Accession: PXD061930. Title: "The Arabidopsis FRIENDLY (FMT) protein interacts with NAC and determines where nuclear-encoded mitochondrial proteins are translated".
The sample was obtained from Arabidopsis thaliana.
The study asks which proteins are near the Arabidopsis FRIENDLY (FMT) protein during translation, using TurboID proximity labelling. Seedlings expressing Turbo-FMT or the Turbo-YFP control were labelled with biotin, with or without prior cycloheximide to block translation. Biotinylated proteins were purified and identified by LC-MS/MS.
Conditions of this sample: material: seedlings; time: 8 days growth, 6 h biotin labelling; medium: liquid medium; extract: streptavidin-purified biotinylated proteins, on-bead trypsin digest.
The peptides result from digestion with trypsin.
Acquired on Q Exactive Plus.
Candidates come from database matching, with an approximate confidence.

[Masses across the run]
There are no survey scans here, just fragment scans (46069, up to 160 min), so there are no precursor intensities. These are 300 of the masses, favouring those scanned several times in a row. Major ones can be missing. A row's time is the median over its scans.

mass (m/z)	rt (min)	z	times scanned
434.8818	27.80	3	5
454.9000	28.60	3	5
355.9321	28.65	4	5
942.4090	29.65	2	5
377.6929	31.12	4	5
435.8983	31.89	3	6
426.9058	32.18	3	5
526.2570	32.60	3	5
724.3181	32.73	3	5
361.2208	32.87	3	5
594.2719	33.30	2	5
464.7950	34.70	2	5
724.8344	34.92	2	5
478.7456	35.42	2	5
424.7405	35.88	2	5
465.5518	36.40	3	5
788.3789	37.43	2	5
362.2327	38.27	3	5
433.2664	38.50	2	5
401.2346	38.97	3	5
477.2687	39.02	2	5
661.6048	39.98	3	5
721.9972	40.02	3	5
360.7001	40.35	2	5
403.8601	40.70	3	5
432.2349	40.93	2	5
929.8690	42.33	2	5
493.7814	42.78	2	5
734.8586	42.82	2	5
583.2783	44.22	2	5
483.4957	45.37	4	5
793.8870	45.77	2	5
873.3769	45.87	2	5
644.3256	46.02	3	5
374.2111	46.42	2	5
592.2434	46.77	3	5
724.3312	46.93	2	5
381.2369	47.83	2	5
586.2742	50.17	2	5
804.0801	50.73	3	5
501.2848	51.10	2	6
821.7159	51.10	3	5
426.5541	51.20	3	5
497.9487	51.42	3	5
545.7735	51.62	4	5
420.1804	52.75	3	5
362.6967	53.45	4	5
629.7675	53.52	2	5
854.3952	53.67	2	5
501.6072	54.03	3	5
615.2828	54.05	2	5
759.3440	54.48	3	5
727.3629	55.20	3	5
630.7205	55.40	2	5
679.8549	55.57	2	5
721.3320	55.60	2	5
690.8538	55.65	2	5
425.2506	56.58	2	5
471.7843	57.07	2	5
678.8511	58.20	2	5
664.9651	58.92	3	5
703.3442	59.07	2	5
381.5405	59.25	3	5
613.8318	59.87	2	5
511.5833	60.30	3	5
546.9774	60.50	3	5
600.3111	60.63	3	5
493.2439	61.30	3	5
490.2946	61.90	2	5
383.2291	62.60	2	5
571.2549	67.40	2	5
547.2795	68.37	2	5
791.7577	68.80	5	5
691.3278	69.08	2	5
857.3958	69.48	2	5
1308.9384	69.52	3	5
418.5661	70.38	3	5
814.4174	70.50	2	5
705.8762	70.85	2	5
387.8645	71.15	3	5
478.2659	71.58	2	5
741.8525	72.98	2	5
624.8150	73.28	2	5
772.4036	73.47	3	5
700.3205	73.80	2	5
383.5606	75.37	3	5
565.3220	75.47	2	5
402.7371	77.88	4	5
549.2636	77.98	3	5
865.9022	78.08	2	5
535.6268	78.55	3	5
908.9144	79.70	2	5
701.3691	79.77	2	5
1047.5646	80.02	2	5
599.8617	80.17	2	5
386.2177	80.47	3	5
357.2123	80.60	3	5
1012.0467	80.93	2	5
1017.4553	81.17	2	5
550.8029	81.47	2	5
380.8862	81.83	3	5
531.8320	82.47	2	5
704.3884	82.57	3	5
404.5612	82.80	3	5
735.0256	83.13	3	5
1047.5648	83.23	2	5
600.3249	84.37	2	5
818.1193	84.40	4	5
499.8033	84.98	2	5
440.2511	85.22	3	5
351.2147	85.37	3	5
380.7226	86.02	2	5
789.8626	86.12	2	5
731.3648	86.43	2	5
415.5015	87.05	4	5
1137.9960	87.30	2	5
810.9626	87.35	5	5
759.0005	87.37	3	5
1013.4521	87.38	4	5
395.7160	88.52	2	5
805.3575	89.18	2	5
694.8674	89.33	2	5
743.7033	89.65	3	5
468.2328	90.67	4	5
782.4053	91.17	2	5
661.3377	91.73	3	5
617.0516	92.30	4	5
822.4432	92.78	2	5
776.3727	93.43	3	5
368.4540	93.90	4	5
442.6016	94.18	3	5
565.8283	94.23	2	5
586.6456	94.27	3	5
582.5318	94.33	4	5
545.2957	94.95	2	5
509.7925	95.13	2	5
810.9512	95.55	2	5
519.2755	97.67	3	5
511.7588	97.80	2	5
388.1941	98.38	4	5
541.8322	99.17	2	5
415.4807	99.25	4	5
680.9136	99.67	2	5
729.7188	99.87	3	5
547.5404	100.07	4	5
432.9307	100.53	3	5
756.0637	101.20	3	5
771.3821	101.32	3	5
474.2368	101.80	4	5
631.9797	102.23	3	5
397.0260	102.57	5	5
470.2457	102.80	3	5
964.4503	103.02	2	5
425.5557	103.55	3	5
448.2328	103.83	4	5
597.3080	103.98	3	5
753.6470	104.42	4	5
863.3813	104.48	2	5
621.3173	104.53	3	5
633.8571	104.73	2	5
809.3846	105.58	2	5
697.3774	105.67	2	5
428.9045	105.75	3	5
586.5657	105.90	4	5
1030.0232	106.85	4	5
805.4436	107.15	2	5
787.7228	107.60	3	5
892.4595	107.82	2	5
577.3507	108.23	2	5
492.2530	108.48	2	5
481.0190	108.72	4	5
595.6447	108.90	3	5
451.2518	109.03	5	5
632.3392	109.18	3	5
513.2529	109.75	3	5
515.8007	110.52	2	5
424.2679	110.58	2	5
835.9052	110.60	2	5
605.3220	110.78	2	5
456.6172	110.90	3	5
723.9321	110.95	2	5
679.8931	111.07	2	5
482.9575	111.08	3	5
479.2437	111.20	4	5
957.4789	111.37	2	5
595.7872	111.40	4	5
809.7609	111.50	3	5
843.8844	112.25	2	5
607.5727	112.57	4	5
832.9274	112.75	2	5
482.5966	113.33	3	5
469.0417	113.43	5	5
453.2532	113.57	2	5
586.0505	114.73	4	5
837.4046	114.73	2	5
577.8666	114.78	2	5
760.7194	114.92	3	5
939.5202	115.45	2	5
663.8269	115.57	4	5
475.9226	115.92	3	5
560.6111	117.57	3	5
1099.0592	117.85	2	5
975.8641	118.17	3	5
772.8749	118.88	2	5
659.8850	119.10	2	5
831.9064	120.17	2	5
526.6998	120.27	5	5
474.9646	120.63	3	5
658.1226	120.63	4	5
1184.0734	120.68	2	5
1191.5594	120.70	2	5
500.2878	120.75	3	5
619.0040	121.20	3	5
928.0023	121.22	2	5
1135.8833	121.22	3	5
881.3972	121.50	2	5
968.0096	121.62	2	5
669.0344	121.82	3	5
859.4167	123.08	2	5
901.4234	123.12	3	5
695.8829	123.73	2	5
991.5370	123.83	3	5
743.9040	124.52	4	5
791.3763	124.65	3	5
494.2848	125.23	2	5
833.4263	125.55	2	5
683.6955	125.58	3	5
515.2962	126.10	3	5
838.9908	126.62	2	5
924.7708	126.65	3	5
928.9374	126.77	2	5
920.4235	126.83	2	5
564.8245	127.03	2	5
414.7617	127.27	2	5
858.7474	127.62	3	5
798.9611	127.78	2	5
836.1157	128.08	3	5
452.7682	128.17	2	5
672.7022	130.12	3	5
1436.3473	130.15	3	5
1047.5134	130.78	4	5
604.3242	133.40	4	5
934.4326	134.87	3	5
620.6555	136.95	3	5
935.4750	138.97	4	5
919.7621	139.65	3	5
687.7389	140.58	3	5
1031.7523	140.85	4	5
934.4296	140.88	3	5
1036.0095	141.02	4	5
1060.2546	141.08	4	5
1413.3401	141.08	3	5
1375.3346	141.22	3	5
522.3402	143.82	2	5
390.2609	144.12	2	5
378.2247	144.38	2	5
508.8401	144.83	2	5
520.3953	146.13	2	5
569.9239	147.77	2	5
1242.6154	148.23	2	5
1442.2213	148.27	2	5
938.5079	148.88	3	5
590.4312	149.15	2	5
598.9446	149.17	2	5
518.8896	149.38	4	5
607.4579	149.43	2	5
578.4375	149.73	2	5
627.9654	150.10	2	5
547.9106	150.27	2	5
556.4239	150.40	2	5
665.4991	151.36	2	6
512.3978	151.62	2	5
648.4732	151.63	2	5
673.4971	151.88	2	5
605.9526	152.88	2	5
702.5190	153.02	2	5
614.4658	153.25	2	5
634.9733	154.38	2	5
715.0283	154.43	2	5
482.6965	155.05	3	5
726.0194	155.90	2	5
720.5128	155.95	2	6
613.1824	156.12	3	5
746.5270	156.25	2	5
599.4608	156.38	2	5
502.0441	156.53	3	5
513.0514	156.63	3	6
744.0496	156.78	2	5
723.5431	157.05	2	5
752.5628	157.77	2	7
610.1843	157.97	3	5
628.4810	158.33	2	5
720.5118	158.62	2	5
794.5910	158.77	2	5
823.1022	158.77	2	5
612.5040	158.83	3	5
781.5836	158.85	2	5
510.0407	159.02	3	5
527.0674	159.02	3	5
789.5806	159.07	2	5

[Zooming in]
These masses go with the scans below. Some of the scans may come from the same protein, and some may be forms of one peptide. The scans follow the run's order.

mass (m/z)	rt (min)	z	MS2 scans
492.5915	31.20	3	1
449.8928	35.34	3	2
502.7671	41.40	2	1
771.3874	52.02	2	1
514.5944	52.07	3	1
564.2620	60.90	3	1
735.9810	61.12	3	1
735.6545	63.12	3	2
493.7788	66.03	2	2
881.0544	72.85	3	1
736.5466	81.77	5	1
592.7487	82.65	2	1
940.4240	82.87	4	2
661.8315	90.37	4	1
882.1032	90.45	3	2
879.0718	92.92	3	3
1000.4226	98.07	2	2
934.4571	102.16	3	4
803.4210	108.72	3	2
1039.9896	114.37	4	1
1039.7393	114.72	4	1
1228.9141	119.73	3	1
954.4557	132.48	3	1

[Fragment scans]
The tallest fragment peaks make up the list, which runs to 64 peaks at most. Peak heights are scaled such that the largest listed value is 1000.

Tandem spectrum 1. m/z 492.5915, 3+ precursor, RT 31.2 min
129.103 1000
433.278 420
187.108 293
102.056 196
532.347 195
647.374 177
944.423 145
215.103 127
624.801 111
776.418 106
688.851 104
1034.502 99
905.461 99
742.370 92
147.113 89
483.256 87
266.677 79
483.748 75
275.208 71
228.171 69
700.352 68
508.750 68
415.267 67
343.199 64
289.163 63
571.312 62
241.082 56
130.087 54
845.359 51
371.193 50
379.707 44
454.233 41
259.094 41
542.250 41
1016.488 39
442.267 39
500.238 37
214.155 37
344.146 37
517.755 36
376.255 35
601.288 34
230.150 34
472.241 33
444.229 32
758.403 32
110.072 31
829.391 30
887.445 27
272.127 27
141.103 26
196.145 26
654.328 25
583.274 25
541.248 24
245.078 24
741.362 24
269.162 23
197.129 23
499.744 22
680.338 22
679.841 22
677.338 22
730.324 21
Candidate: VKDVEEEDVGTKK (99%)
Source protein: Translocase of chloroplast 159, chloroplastic (TOC159, O81283)
Matched peaks:
102.056  imm E
129.103  y1-H2O
130.087  y1-NH3
147.113  y1
187.108  internal DV-CO
215.103  internal DV
228.171  b2
230.150  internal TK
241.082  internal EE-H2O
245.078  internal ED
259.094  internal EE
266.677  y5++
272.127  internal DVG
275.208  y2
343.199  b3
344.146  internal DVE
376.255  y3
379.707  y7-H2O++
415.267  y4-H2O
433.278  y4
442.267  b4
444.229  y8-H2O++
472.241  internal KDVE
508.750  y9-H2O++
517.755  y9++
532.347  y5
542.250  b10-NH3++
571.312  b5
601.288  b11++
624.801  y11++
647.374  y6
679.841  y12-H2O++
680.338  y12-NH3++
688.851  y12++
700.352  b6
758.403  y7-H2O
776.418  y7
829.391  b7
887.445  y8-H2O
905.461  y8
944.423  b8
1016.488  y9-H2O
1034.502  y9

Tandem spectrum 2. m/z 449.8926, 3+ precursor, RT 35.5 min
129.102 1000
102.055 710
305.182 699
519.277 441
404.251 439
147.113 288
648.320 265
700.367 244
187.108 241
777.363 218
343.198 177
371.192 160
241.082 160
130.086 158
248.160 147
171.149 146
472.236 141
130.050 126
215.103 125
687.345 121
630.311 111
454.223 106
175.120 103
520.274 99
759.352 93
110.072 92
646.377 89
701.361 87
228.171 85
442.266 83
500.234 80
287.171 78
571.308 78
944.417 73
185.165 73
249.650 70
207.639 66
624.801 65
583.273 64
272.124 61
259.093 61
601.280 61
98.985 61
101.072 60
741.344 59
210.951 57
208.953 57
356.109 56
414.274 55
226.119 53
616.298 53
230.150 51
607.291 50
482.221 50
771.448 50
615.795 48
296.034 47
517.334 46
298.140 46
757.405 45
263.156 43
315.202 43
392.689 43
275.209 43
Compared with scan 1, the neutral mass is about 128.10 Da lighter. Recurring here: that scan's b2, b3, b4, b5, b8, b11++ and y1. Moved by the same mass: scan 1's y3 to 248.160 (y2 here), y4 to 305.182 (y3 here), y5 to 404.251 (y4 here), y6 to 519.277 (y5 here), y7 to 648.320 (y6 here).
Candidate: VKDVEEEDVGTK (99%)
Source protein: Translocase of chloroplast 159, chloroplastic (TOC159, O81283)
Matched peaks:
102.055  imm E
129.102  y1-H2O
130.086  y1-NH3
147.113  y1
187.108  internal DV-CO
215.103  internal DV
228.171  b2
230.150  y2-H2O
241.082  internal EE-H2O
248.160  y2
259.093  internal EE
272.124  internal DVG
287.171  y3-H2O
305.182  y3
315.202  a3
343.198  b3
404.251  y4
414.274  a4
442.266  b4
519.277  y5
571.308  b5
601.280  b11++
615.795  y11-H2O++
616.298  y11-H2O++ iso1
624.801  y11++
630.311  y6-H2O
648.320  y6
759.352  y7-H2O
777.363  y7
944.417  b8

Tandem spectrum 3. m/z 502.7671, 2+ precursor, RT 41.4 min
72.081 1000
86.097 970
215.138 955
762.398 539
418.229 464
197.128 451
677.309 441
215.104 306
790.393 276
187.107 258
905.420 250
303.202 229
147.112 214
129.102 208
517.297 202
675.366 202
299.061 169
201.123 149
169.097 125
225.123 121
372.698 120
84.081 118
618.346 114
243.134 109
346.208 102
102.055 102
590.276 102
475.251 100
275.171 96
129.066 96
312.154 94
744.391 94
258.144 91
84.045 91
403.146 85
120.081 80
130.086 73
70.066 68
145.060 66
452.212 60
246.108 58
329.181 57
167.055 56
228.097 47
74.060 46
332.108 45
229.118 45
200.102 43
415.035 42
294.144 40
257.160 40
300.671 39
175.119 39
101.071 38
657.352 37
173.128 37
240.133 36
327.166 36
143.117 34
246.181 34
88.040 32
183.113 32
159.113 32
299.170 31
Candidate: EISGTVN[Deamidated]GVK (99%)
Source protein: Translocase of chloroplast 159, chloroplastic (TOC159, O81283)
Matched peaks:
72.081  imm V
74.060  imm T
84.045  imm E-H2O
84.081  imm K-NH3
86.097  imm L/I
102.055  a1
129.102  y1-H2O
130.086  y1-NH3
145.060  internal SG
147.112  y1
173.128  internal IS-CO
183.113  internal IS-H2O
187.107  internal VN[Deamidated]-CO
201.123  internal IS
215.104  internal VN[Deamidated]
215.138  a2
225.123  b2-H2O
228.097  internal SGT-H2O
240.133  internal ISG-H2O
243.134  b2
246.108  internal SGT
246.181  y2
258.144  internal ISG
300.671  y6-H2O++
303.202  y3
312.154  b3-H2O
329.181  y7-H2O++
372.698  y8-H2O++
418.229  y4
517.297  y5
618.346  y6
657.352  y7-H2O
675.366  y7
744.391  y8-H2O
762.398  y8

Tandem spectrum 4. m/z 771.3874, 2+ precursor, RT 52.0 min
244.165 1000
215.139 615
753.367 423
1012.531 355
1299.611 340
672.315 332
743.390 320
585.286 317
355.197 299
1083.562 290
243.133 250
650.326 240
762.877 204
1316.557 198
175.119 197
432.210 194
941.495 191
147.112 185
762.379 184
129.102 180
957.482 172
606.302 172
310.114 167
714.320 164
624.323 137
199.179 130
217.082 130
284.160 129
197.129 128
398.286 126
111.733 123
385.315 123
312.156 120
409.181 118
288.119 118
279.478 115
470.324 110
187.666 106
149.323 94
Candidate: EISEAAKVEPDEPK (99%)
Source protein: Translocase of chloroplast 159, chloroplastic (TOC159, O81283)
Matched peaks:
129.102  y1-H2O
147.112  y1
215.139  a2
217.082  internal SE
243.133  b2
244.165  y2
288.119  internal SEA
312.156  b3-H2O
355.197  y3-H2O
585.286  y5
650.326  y12++
714.320  y6
762.379  p-H2O++
762.877  p-NH3++
941.495  y8
957.482  b9
1012.531  y9
1083.562  y10

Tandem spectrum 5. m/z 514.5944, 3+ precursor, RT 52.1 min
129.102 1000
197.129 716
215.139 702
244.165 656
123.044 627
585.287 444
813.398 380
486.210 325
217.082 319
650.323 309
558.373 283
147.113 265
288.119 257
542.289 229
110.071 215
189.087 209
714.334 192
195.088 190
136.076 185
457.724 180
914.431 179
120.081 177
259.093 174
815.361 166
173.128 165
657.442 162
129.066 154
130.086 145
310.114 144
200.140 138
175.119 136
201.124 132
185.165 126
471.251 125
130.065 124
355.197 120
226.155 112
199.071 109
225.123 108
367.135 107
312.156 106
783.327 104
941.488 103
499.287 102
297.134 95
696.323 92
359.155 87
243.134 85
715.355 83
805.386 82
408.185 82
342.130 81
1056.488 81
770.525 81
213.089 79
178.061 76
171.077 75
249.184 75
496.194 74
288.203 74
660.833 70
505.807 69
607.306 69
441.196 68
The same neutral mass as scan 4, at another charge and at about the same time. Recurring here: that scan's b2, y1, y2, y5, y6, y8 and y12++.
Candidate: EISEAAKVEPDEPK (99%)
Source protein: Translocase of chloroplast 159, chloroplastic (TOC159, O81283)
Matched peaks:
129.102  y1-H2O
130.086  y1-NH3
147.113  y1
215.139  a2
225.123  b2-H2O
226.155  y2-H2O
243.134  b2
244.165  y2
288.119  internal SEA
312.156  b3-H2O
342.130  internal EPD
355.197  y3-H2O
359.155  internal SEAA
441.196  b4-H2O
471.251  y8++
542.289  y10++
585.287  y5
650.323  y12++
696.323  y6-H2O
714.334  y6
813.398  y7
941.488  y8

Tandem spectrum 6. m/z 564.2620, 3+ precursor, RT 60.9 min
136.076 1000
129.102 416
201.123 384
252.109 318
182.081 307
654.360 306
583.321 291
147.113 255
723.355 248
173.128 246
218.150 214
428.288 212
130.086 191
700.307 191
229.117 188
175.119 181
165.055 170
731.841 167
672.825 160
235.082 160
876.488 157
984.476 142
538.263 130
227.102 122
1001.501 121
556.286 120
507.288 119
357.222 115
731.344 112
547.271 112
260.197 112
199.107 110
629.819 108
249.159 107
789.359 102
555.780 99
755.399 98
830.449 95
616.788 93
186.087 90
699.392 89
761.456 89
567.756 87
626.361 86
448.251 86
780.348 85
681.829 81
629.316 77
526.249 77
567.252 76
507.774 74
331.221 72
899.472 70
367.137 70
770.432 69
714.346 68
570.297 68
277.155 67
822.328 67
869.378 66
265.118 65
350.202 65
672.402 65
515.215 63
Candidate: SIRPEATNDKYSM[Oxidation]Y (99%)
Source protein: Translocase of chloroplast 159, chloroplastic (TOC159, O81283)
Matched peaks:
136.076  imm Y
173.128  a2
182.081  y1
201.123  b2
265.118  y2-CH4SO
357.222  b3
515.215  y4-CH4SO
583.321  b5
626.361  a6
629.316  b11-H2O++
629.819  b11-NH3++
654.360  b6
672.825  b12-H2O++
681.829  b12++
755.399  b7
822.328  y6
984.476  b9
Probably co-isolated: NHDGYLPIAK, charge 2, m/z 564.30; its peaks: y1 147.113, y2 218.150, b2 252.109, b3 367.137, y4 428.288, b6 700.307, y7 761.456

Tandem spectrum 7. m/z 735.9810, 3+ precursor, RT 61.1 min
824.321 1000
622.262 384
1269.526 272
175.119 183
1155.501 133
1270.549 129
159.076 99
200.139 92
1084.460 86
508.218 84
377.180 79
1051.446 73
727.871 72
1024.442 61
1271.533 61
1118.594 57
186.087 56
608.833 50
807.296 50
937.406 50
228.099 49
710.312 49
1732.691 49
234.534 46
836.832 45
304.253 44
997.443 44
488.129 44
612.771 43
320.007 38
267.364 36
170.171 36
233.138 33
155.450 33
Candidate: ASSGIEAHSDEANISN[Deamidated]NMSDR (75%); else ASSGIEAHSDEANISNN[Deamidated]MSDR (15%)
These differ only in where the modification sits.
Source protein: Translocase of chloroplast 159, chloroplastic (TOC159, O81283)
Matched peaks, assuming the first:
159.076  b2
175.119  y1
186.087  internal AN
228.099  b3-H2O
377.180  y3
508.218  y4
622.262  y5
807.296  y7-NH3
824.321  y7
937.406  y8
1024.442  y19++
1051.446  y9
1084.460  b11
1155.501  b12
1269.526  b13

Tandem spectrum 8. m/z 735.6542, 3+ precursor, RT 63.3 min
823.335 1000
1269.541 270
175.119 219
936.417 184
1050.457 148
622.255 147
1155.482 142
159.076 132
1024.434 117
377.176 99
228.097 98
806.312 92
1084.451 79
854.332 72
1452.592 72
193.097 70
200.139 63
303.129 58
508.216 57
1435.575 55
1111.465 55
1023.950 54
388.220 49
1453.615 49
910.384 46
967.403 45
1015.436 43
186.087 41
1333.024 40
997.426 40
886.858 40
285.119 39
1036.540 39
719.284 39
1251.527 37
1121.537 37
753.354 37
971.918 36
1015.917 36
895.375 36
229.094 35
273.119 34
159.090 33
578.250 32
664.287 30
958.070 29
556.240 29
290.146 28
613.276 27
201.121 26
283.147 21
Candidate: ASSGIEAHSDEANISNNMSDR (99%)
Source protein: Translocase of chloroplast 159, chloroplastic (TOC159, O81283)
Matched peaks:
159.076  b2
175.119  y1
186.087  internal AN
201.121  internal IS
228.097  b3-H2O
229.094  internal NN
273.119  y2-NH3
285.119  b4-H2O
290.146  y2
303.129  b4
377.176  y3
508.216  y4
578.250  b12++
622.255  y5
719.284  y6-NH3
753.354  b8
806.312  y7-NH3
823.335  y7
886.858  y16-NH3++
895.375  y16++
936.417  y8
971.918  y18-NH3++
1015.436  y19-NH3++
1015.917  b20++
1023.950  y19++
1050.457  y9
1084.451  b11
1155.482  b12
1251.527  b13-H2O
1269.541  b13
1435.575  y13-NH3
1452.592  y13

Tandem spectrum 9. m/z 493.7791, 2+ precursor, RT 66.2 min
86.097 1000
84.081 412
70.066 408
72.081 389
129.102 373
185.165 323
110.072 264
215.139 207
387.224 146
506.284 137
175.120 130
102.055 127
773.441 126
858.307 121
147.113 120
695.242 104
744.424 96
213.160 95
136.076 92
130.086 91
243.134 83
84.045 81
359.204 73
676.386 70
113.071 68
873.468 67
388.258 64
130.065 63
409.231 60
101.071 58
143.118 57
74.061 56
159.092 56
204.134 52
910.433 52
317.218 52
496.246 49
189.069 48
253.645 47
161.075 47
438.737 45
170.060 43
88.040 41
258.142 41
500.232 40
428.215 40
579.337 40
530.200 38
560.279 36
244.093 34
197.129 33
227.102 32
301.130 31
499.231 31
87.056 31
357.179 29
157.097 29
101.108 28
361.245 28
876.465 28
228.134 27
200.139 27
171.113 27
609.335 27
Candidate: LEDQIALGK (99%)
Source protein: Translocase of chloroplast 159, chloroplastic (TOC159, O81283)
Matched peaks:
84.045  imm E-H2O
84.081  imm K-NH3
86.097  imm L/I
88.040  imm D
101.071  imm Q
101.108  imm K
102.055  imm E
129.102  y1-H2O
130.086  y1-NH3
147.113  y1
204.134  y2
215.139  a2
243.134  b2
317.218  y3
357.179  internal DQI
388.258  y4
428.215  internal DQIA
744.424  y7
873.468  y8

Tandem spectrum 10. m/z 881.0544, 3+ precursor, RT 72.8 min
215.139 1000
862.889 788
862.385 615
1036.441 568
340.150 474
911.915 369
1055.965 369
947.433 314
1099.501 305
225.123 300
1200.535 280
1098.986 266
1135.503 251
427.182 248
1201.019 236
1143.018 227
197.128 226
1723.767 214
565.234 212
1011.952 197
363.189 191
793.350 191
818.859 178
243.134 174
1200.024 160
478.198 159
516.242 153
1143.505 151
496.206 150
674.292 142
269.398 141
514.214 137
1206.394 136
Candidate: ELDSSSEAVSGNSDKVGADDLSDSEK (90%)
Source protein: Translocase of chloroplast 159, chloroplastic (TOC159, O81283)
Matched peaks:
215.139  a2
225.123  b2-H2O
243.134  b2
340.150  b3-H2O
363.189  y3
427.182  b4-H2O
514.214  b5-H2O
793.350  y7
818.859  y16++
862.385  y17++
862.889  y17++ iso1
911.915  y18++
947.433  y19++
1011.952  y20++
1036.441  y10
1098.986  y22++
1135.503  y11
1200.024  y24++
1200.535  y24++ iso1
1723.767  y17

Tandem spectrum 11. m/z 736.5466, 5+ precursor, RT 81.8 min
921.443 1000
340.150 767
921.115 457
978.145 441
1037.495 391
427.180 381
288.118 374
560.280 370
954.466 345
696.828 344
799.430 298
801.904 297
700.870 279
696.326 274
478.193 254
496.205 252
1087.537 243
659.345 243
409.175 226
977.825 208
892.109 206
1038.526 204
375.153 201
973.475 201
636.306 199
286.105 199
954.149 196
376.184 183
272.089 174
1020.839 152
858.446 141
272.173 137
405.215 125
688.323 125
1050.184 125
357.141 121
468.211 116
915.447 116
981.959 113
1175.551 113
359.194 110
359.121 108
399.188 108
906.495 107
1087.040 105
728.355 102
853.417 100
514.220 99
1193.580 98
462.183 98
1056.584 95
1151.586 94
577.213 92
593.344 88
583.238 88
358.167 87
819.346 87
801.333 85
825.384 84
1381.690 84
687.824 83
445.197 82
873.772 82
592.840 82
Candidate: ELDSSSEAVSGNSDKVGADDLSDSEKEKPNLVGDGK (90%)
Source protein: Translocase of chloroplast 159, chloroplastic (TOC159, O81283)
Matched peaks:
340.150  b3-H2O
358.167  b3
359.121  internal GADD
375.153  internal SSEA
376.184  y4
427.180  b4-H2O
445.197  b4
514.220  b5-H2O
592.840  y11++
593.344  y11++ iso1
700.870  y13++
799.430  y8
801.333  b8-H2O
801.904  y15++
819.346  b8
858.446  y16++
892.109  y26+++
921.115  y27+++
921.443  y27+++ iso1
954.149  y28+++
973.475  y18++
977.825  y29+++
1020.839  y30+++
1037.495  y20++
1056.584  y10
1087.040  y21++
1087.537  y21++ iso1

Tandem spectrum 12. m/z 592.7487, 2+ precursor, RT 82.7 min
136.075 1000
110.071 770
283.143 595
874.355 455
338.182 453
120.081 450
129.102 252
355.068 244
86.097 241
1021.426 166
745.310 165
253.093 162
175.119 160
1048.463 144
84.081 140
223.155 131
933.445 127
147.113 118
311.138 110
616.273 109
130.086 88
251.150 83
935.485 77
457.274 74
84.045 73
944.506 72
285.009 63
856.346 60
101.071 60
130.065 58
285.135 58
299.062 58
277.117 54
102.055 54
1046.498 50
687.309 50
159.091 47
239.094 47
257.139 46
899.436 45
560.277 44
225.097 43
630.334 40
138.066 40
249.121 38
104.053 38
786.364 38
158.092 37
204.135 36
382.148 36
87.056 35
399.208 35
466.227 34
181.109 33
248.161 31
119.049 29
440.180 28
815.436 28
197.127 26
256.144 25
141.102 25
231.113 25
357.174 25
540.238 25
Candidate: YFEEYDYR (99%)
Source protein: Translocase of chloroplast 159, chloroplastic (TOC159, O81283)
Matched peaks:
84.045  imm E-H2O
102.055  imm E
120.081  imm F
136.075  imm Y
158.092  y1-NH3
175.119  y1
249.121  internal FE-CO
277.117  internal FE
283.143  a2
311.138  b2
338.182  y2
440.180  b3
616.273  y4
745.310  y5
856.346  y6-H2O
874.355  y6
1021.426  y7

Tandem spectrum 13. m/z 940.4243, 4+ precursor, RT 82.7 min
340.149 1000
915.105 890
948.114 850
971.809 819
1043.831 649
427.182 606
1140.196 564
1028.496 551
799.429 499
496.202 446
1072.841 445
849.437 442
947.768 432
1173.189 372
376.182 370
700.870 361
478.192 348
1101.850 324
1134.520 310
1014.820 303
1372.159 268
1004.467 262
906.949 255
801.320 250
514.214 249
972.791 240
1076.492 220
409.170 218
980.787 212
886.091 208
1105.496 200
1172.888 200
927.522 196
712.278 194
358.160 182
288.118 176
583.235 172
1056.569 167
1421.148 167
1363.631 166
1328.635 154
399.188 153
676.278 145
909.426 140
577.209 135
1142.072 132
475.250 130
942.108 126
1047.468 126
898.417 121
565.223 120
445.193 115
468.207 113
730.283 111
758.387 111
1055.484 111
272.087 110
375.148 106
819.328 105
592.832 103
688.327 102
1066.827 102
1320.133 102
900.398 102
Against scan 11, the neutral mass is about 79.97 Da heavier. Recurring here: scan 11's b3, b4, b8, y4, y8, y10, y11++ and y13++. Moved by the same mass, divided by the ion's charge: scan 11's y16++ to 898.417, y27+++ to 947.768, y28+++ to 980.787, y29+++ to 1004.467.
Candidate: ELDSSSEAVSGNSDKVGADDLS[Phospho]DSEKEKPNLVGDGK (90%)
Source protein: Translocase of chloroplast 159, chloroplastic (TOC159, O81283)
Matched peaks:
288.118  internal SEA
340.149  b3-H2O
358.160  b3
375.148  internal SSEA
376.182  y4
427.182  b4-H2O
445.193  b4
475.250  y5
514.214  b5-H2O
592.832  y11++
700.870  y13++
730.283  b7-H2O
758.387  y14++
799.429  y8
801.320  b8-H2O
819.328  b8
849.437  y16-H3PO4++
898.417  y16++
900.398  b9-H2O
906.949  y17-H3PO4++
927.522  y9
947.768  y27+++
980.787  y28+++
1004.467  y29+++
1028.496  y20-H3PO4++
1047.468  y30+++
1056.569  y10
1076.492  y31+++
1105.496  y32+++
1134.520  y33+++
1142.072  y22-H3PO4++
1328.635  y26-H3PO4++
1372.159  y27-H3PO4++
1421.148  y27++

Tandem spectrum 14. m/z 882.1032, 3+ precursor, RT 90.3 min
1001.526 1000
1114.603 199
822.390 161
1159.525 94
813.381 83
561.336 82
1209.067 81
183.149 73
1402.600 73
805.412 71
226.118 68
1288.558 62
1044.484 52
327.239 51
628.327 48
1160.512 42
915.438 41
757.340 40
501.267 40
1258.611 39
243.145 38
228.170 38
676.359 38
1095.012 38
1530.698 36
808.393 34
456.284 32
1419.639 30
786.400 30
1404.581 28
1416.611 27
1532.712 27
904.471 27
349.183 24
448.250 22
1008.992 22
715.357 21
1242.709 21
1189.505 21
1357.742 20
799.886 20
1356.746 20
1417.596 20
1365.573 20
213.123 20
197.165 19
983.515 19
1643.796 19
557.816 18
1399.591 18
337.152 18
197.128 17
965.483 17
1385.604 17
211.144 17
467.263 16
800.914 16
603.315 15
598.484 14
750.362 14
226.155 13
Candidate: KVVEGDSAEEDENKLPVEDIVSSR (99%)
Source protein: Translocase of chloroplast 159, chloroplastic (TOC159, O81283)
Matched peaks:
197.128  internal PV
211.144  b2-NH3
228.170  b2
243.145  internal NK
327.239  b3
349.183  y3
448.250  y4
456.284  b4
501.267  y9++
557.816  y10++
561.336  y5
628.327  b6
676.359  y6
715.357  b7
757.340  b14-NH3++
786.400  b8
800.914  y14++
805.412  y7
813.381  b15-H2O++
822.390  b15++
904.471  y8
915.438  b9
965.483  y17++
983.515  y9-H2O
1001.526  y9
1008.992  y18++
1044.484  b10
1095.012  y20++
1114.603  y10
1159.525  b11
1209.067  y22++
1242.709  y11
1258.611  y23++
1288.558  b12
1356.746  y12
1357.742  y12 iso1
1402.600  b13
1530.698  b14
1643.796  b15

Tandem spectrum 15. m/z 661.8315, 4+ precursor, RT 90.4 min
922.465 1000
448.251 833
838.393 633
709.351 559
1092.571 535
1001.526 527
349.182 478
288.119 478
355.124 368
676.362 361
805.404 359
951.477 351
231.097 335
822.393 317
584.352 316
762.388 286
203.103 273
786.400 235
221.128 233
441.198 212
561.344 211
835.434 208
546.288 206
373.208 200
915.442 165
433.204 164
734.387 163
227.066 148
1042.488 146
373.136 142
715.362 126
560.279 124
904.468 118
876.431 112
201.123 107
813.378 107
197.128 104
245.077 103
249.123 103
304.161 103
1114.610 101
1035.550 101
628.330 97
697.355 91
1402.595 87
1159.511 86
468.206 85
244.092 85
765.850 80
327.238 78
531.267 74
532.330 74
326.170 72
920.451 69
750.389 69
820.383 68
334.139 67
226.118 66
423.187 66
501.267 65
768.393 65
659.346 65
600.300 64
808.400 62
The same neutral mass as scan 14, in a different charge state and at about the same time. Shared peaks include that scan's y3, y4, y6, y7, y8, y9, y9++ and y10.
Candidate: KVVEGDSAEEDENKLPVEDIVSSR (99%)
Source protein: Translocase of chloroplast 159, chloroplastic (TOC159, O81283)
Matched peaks:
288.119  internal SAE
326.170  internal PVE
327.238  b3
349.182  y3
441.198  internal PVED
448.251  y4
501.267  y9++
628.330  b6
676.362  y6
697.355  b7-H2O
715.362  b7
734.387  y13-H2O++
765.850  b14++
768.393  b8-H2O
786.400  b8
805.404  y7
822.393  b15++
904.468  y8
915.442  b9
920.451  b17++
1001.526  y9
1042.488  b19++
1114.610  y10
1159.511  b11
1402.595  b13

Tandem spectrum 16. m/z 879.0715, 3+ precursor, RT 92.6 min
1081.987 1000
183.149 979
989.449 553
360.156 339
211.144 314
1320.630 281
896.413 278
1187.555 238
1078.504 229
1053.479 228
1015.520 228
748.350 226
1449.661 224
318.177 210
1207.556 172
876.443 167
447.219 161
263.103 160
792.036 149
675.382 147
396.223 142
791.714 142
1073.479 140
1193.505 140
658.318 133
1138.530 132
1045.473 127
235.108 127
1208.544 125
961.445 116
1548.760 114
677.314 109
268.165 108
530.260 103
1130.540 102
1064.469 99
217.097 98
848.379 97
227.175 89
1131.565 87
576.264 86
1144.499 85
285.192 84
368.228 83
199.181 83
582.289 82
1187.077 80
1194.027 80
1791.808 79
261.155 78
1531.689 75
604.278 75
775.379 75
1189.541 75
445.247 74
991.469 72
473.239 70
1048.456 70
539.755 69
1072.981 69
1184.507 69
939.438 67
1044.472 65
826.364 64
Candidate: FDPIGQGEGGEVELESDKATEEGGGK (99%)
Source protein: Translocase of chloroplast 159, chloroplastic (TOC159, O81283)
Matched peaks:
183.149  internal PI-CO
211.144  internal PI
235.108  a2
261.155  y3
263.103  b2
268.165  internal PIG
318.177  y4
360.156  b3
396.223  internal PIGQ
445.247  a4
447.219  y5
473.239  b4
530.260  b5
539.755  y11++
576.264  y6
582.289  internal PIGQGE
604.278  y12++
658.318  b6
677.314  y7
748.350  y8
826.364  b8-H2O
876.443  y9
896.413  y18++
989.449  y20++
991.469  y10
1044.472  y21-H2O++
1053.479  y21++
1072.981  y22-H2O++
1073.479  y22-NH3++
1078.504  y11
1081.987  y22++
1138.530  y23++
1189.541  y12-H2O
1207.556  y12
1320.630  y13
1449.661  y14
1548.760  y15
1791.808  y18

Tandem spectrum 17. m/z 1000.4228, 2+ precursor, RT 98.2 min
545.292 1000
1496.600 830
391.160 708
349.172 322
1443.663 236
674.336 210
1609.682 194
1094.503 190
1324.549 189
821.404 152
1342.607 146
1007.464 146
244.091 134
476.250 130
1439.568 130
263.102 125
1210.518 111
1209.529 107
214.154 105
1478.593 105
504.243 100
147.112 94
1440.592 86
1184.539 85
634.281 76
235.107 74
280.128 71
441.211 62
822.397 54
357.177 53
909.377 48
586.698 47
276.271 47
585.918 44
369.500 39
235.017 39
Candidate: FDQIGDDDSGEFEPVSDK (99%)
Source protein: Translocase of chloroplast 159, chloroplastic (TOC159, O81283)
Matched peaks:
147.112  y1
235.107  a2
244.091  internal DQ
263.102  b2
349.172  y3
357.177  internal DQI
391.160  b3
476.250  a4
504.243  b4
545.292  y5
674.336  y6
821.404  y7
1007.464  y9
1094.503  y10
1209.529  y11
1324.549  y12
1439.568  y13
1478.593  y14-H2O
1496.600  y14
1609.682  y15

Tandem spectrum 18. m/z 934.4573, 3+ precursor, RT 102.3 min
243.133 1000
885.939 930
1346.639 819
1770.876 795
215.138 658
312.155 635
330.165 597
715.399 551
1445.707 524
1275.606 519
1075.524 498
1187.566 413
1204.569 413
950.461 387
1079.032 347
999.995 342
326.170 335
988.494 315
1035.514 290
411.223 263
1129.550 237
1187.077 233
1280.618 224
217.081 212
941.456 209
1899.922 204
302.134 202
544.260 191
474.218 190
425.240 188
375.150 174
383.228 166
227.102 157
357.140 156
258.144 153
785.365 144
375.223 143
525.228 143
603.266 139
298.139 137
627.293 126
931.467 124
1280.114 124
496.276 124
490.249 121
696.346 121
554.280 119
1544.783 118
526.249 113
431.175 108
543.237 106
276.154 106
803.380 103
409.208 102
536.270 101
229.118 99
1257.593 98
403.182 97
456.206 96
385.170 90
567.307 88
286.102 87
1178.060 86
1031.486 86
Candidate: LESVDTSAVEPEVVAAESGSEPKDVEK (99%)
Source protein: Translocase of chloroplast 159, chloroplastic (TOC159, O81283)
Matched peaks:
215.138  a2
217.081  internal ES
227.102  internal EP
229.118  internal VE
243.133  b2
258.144  y2-H2O
276.154  y2
302.134  internal SVD
312.155  b3-H2O
326.170  internal VEP
330.165  b3
375.150  internal DTSA
375.223  y3
403.182  internal SVDT
411.223  b4-H2O
425.240  internal PEVV
431.175  internal ESVD
490.249  y4
496.276  internal PEVVA
526.249  b5-H2O
544.260  b5
627.293  b6-H2O
715.399  y6
785.365  b8-H2O
803.380  b8
885.939  y17++
931.467  y8
941.456  y18-H2O++
950.461  y18++
988.494  y9
999.995  y19++
1031.486  b10
1035.514  y20++
1075.524  y10
1079.032  y21++
1129.550  y22++
1178.060  y23-H2O++
1187.077  y23++
1204.569  y11
1257.593  b12
1275.606  y12
1280.114  y25++
1280.618  y25++ iso1
1346.639  y13
1445.707  y14
1544.783  y15
1770.876  y17
1899.922  y18

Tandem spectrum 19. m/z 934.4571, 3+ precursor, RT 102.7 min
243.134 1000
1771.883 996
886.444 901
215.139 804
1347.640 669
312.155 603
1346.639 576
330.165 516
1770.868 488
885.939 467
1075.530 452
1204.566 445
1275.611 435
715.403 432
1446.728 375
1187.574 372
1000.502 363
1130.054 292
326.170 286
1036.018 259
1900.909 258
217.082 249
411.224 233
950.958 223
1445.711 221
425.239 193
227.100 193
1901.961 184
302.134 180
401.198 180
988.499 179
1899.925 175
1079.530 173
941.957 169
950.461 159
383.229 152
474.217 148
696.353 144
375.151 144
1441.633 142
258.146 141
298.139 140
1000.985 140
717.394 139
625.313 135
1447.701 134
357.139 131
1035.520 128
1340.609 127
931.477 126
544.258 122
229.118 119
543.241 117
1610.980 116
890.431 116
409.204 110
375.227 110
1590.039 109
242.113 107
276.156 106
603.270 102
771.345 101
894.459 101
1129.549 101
The same precursor as scan 18 and at about the same time. The peaks in common include that scan's y13, y14, y17, y17++, y18, y18++, y20++ and y22++.
Candidate: LESVDTSAVEPEVVAAESGSEPKDVEK (99%)
Source protein: Translocase of chloroplast 159, chloroplastic (TOC159, O81283)
Matched peaks:
215.139  a2
217.082  internal ES
227.100  internal EP
229.118  internal VE
243.134  b2
258.146  y2-H2O
276.156  y2
302.134  internal SVD
312.155  b3-H2O
326.170  internal VEP
330.165  b3
375.151  internal DTSA
375.227  y3
411.224  b4-H2O
425.239  internal PEVV
544.258  b5
715.403  y6
885.939  y17++
886.444  y17++ iso1
931.477  y8
941.957  y18-NH3++
950.461  y18++
950.958  y18++ iso1
988.499  y9
1035.520  y20++
1036.018  y20++ iso1
1075.530  y10
1129.549  y22++
1204.566  y11
1275.611  y12
1346.639  y13
1347.640  y13 iso1
1445.711  y14
1770.868  y17
1771.883  y17 iso1
1899.925  y18

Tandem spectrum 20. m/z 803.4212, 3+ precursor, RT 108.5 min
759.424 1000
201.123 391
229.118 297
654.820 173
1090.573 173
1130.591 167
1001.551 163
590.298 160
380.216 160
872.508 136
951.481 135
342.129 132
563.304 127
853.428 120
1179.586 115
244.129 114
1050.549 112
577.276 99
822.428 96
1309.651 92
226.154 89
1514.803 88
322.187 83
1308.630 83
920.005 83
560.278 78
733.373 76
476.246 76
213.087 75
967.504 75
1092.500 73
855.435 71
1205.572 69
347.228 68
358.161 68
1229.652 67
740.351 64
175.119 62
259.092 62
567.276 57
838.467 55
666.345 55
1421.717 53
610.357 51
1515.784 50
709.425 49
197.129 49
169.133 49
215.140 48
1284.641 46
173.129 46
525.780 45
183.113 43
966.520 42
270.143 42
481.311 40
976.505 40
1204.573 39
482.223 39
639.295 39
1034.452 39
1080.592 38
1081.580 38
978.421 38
Candidate: VEPDEPKVGVEVEELPVSESLK (99%)
Source protein: Translocase of chloroplast 159, chloroplastic (TOC159, O81283)
Matched peaks:
169.133  internal PV-CO
197.129  internal PV
201.123  a2
213.087  internal PD
226.154  internal PK
229.118  b2
259.092  internal EE
342.129  internal EPD
347.228  y3
358.161  internal EVE
380.216  y7++
476.246  b9++
481.311  internal PKVGV
525.780  b10++
563.304  y5
567.276  internal PDEPK
590.298  b11++
610.357  internal PKVGVE
666.345  internal PDEPKV
759.424  y7
872.508  y8
920.005  y17++
951.481  b9
1001.551  y9
1050.549  b10
1081.580  y20-H2O++
1090.573  y20++
1130.591  y10
1179.586  b11
1229.652  y11
1514.803  y14

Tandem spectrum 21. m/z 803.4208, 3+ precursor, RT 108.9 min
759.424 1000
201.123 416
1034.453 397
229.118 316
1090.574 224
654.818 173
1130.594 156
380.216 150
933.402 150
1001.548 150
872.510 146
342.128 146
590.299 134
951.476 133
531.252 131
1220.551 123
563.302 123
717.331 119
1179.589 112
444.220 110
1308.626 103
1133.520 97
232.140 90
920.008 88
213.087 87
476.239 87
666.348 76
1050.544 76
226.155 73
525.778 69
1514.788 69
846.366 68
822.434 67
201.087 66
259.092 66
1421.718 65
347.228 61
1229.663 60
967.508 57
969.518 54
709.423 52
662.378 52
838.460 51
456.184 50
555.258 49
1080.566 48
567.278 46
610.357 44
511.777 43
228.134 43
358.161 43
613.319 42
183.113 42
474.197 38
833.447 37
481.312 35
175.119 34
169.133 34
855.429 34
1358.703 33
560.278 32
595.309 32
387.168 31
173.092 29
The same precursor as scan 20 and at about the same time. The peaks in common include scan 20's y7++, y8, y9, y10, y11, y14, y17++ and y20++.
Candidate: VEPDEPKVGVEVEELPVSESLK (99%)
Source protein: Translocase of chloroplast 159, chloroplastic (TOC159, O81283)
Matched peaks:
201.123  a2
213.087  internal PD
226.155  internal PK
229.118  b2
259.092  internal EE
342.128  internal EPD
347.228  y3
358.161  internal EVE
380.216  y7++
476.239  b9++
481.312  internal PKVGV
525.778  b10++
563.302  y5
567.278  internal PDEPK
590.299  b11++
610.357  internal PKVGVE
613.319  internal PVSESL
662.378  y6
666.348  internal PDEPKV
759.424  y7
872.510  y8
920.008  y17++
951.476  b9
1001.548  y9
1050.544  b10
1090.574  y20++
1130.594  y10
1179.589  b11
1229.663  y11
1358.703  y12
1514.788  y14
Probably co-isolated: AEWSVTSEWSPDGR, charge 2, m/z 803.86; its peaks: y1 175.119, b2 201.087, y2 232.140, b3 387.168, y4 444.220, b4 474.197, y5 531.252, y6 717.331, y8 933.402, y9 1034.453, y10 1133.520, y11 1220.551

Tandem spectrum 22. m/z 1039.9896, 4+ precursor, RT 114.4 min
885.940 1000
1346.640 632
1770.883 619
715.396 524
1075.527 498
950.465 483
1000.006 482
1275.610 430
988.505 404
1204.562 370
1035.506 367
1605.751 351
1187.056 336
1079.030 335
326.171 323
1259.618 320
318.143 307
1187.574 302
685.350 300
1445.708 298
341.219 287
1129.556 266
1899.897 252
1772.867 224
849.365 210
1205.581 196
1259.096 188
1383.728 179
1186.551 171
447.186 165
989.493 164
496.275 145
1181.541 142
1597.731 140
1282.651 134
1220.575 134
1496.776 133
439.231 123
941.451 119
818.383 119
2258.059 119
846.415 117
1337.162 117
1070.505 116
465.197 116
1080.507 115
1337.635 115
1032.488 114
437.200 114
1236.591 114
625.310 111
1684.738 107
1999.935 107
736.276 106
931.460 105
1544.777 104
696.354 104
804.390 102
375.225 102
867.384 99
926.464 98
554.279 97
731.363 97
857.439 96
Candidate: FTSESDSIADSSKLESVDTSAVEPEVVAAESGSEPKDVEK as its M+1 isotope (99%)
Source protein: Translocase of chloroplast 159, chloroplastic (TOC159, O81283)
Matched peaks:
318.143  b3-H2O
326.171  internal VEP
341.219  internal VVAA
375.225  y3
437.200  a4
447.186  b4-H2O
465.197  b4
496.275  internal PEVVA
715.396  y6
736.276  b7-H2O
849.365  b8-H2O
867.384  b8
885.940  y17++
931.460  y8
941.451  y18-H2O++
950.465  y18++
988.505  y9
1000.006  y19++
1035.506  y20++
1070.505  y21-NH3++
1075.527  y10
1079.030  y21++
1129.556  y22++
1186.551  y11-H2O
1187.056  y23++
1204.562  y11
1236.591  y24++
1275.610  y12
1346.640  y13
1445.708  y14
1544.777  y15
1597.731  b15
1684.738  b16
1770.883  y17
1899.897  y18
1999.935  b19
2258.059  y22

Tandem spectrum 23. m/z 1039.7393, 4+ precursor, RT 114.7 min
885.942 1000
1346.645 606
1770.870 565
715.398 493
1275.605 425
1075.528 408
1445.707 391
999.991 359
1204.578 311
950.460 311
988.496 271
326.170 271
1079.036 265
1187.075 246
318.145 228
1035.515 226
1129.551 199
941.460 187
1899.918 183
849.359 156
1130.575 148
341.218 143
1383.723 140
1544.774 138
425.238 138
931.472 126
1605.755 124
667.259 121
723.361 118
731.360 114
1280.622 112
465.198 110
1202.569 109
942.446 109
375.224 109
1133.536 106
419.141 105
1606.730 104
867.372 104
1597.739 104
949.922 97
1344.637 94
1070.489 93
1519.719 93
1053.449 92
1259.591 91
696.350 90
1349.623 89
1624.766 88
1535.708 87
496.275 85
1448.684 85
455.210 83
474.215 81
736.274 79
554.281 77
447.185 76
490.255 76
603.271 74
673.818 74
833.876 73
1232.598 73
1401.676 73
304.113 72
Compared with scan 18, this peptide measures about 1354.58 Da heavier. The peaks in common include scan 18's y17++, y18, y18++, y19++, y20++, y21++, y22++ and y23++. Moved by the same mass: scan 18's b2 to 1597.739 (b15 here).
Candidate: FTSESDSIADSSKLESVDTSAVEPEVVAAESGSEPKDVEK (99%)
Source protein: Translocase of chloroplast 159, chloroplastic (TOC159, O81283)
Matched peaks:
304.113  internal SES
318.145  b3-H2O
326.170  internal VEP
341.218  internal VVAA
375.224  y3
419.141  internal SESD
425.238  internal PEVV
447.185  b4-H2O
455.210  internal VEPE
465.198  b4
490.255  y4
496.275  internal PEVVA
667.259  b6
673.818  y13++
715.398  y6
723.361  y14++
736.274  b7-H2O
833.876  b16-H2O++
849.359  b8-H2O
867.372  b8
885.942  y17++
931.472  y8
941.460  y18-H2O++
949.922  b18++
950.460  y18++
988.496  y9
999.991  y19++
1035.515  y20++
1053.449  b10
1070.489  b21-H2O++
1075.528  y10
1079.036  y21++
1129.551  y22++
1187.075  y23++
1204.578  y11
1275.605  y12
1344.637  y26++
1346.645  y13
1445.707  y14
1544.774  y15
1597.739  b15
1770.870  y17
1899.918  y18

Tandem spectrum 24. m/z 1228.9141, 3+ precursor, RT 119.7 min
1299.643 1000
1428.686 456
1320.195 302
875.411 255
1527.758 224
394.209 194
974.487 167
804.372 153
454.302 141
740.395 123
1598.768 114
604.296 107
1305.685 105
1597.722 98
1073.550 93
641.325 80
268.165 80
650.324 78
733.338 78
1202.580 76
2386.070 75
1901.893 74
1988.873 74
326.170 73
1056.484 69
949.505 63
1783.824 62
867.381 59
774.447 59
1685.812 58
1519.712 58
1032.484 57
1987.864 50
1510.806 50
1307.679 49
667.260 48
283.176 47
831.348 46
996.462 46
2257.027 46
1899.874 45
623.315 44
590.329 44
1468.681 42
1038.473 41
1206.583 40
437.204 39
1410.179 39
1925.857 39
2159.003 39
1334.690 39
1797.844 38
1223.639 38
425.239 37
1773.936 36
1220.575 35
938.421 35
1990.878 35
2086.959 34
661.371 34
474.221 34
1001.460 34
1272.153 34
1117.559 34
Relative to scan 23, this peptide measures about 471.21 Da lighter. Recurring here: that scan's b6, b8 and b15. Shifted by that mass, divided by the ion's charge: that scan's y14 to 974.487 (y10 here), y15 to 1073.550 (y11 here), y17 to 1299.643 (y13 here), y17++ to 650.324 (y13++ here), y18 to 1428.686 (y14 here).
Candidate: FTSESDSIADSSKLESVDTSAVEPEVVAAESGSEPK (99%)
Source protein: Translocase of chloroplast 159, chloroplastic (TOC159, O81283)
Matched peaks:
326.170  internal VEP
425.239  internal PEVV
604.296  y6
641.325  y13-H2O++
650.324  y13++
667.260  b6
733.338  y7
804.372  y8
867.381  b8
875.411  y9
938.421  b9
974.487  y10
1073.550  y11
1202.580  y12
1299.643  y13
1428.686  y14
1468.681  b14
1527.758  y15
1597.722  b15
1598.768  y16
1685.812  y17
1783.824  b17
1901.893  y19
2086.959  b20
2257.027  b22
2386.070  b23

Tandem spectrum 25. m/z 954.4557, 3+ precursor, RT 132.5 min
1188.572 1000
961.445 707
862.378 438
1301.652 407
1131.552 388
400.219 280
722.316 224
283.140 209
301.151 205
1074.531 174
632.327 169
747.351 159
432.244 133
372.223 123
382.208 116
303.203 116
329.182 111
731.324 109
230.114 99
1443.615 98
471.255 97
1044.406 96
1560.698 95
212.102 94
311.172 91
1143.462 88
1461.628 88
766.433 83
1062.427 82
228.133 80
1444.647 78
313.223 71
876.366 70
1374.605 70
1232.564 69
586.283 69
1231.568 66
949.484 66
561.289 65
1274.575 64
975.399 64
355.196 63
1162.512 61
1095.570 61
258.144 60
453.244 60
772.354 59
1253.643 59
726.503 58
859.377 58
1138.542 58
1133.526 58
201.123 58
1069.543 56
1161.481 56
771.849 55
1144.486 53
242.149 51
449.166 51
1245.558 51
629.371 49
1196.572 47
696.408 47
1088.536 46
Candidate: AASAVADN[Deamidated]GTKEEESVLGGIVDDAEEGVK (95%)
Source protein: Translocase of chloroplast 159, chloroplastic (TOC159, O81283)
Matched peaks:
212.102  b3-H2O
228.133  internal LGG
230.114  b3
242.149  internal AVA
258.144  internal KE
283.140  b4-H2O
301.151  b4
303.203  y3
329.182  internal ASAV
372.223  a5
382.208  b5-H2O
400.219  b5
432.244  y4
453.244  b6-H2O
471.255  b6
561.289  y5
586.283  b7
632.327  y6
722.316  b15-H2O++
731.324  b15++
747.351  y7
771.849  b16-H2O++
772.354  b16-H2O++ iso1
859.377  b10
862.378  y8
961.445  y9
1074.531  y10
1131.552  y11
1138.542  y22++
1188.572  y12
1231.568  y24++
1245.558  b13
1301.652  y13
1374.605  b14
1443.615  b15-H2O
1461.628  b15
1560.698  b16

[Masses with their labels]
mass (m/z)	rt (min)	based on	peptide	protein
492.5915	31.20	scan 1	VKDVEEEDVGTKK	TOC159
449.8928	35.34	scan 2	VKDVEEEDVGTK	TOC159
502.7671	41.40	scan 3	EISGTVN[Deamidated]GVK	TOC159
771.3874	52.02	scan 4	EISEAAKVEPDEPK	TOC159
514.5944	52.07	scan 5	EISEAAKVEPDEPK	TOC159
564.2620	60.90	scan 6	SIRPEATNDKYSM[Oxidation]Y	TOC159
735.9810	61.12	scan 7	ASSGIEAHSDEANISN[Deamidated]NMSDR (site uncertain)	TOC159
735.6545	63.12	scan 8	ASSGIEAHSDEANISNNMSDR	TOC159
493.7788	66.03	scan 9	LEDQIALGK	TOC159
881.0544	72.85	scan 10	ELDSSSEAVSGNSDKVGADDLSDSEK	TOC159
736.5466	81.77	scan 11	ELDSSSEAVSGNSDKVGADDLSDSEKEKPNLVGDGK	TOC159
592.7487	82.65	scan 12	YFEEYDYR	TOC159
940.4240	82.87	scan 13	ELDSSSEAVSGNSDKVGADDLS[Phospho]DSEKEKPNLVGDGK	TOC159
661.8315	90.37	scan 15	KVVEGDSAEEDENKLPVEDIVSSR	TOC159
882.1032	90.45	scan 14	KVVEGDSAEEDENKLPVEDIVSSR	TOC159
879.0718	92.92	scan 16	FDPIGQGEGGEVELESDKATEEGGGK	TOC159
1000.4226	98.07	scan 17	FDQIGDDDSGEFEPVSDK	TOC159
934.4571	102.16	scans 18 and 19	LESVDTSAVEPEVVAAESGSEPKDVEK	TOC159
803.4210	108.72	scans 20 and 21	VEPDEPKVGVEVEELPVSESLK	TOC159
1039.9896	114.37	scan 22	FTSESDSIADSSKLESVDTSAVEPEVVAAESGSEPKDVEK as its M+1 isotope	TOC159
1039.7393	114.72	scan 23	FTSESDSIADSSKLESVDTSAVEPEVVAAESGSEPKDVEK	TOC159
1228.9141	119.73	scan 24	FTSESDSIADSSKLESVDTSAVEPEVVAAESGSEPK	TOC159
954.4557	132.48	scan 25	AASAVADN[Deamidated]GTKEEESVLGGIVDDAEEGVK	TOC159

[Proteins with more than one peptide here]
- Scans 1, 2, 3, 4, 5, 6, 7, 8, 9, 10, 11, 12, 13, 14, 15, 16, 17, 18, 19, 20, 21, 22, 23, 24 and 25: 18 peptides of Translocase of chloroplast 159, chloroplastic (TOC159, O81283). These scans cover residues 50-85, 180-192, 273-290, 299-338, 354-382, 433-458, 533-561, 583-606, 657-677, 895-904, 1170-1177, 1371-1379 and 1490-1503 of its 1503 residues.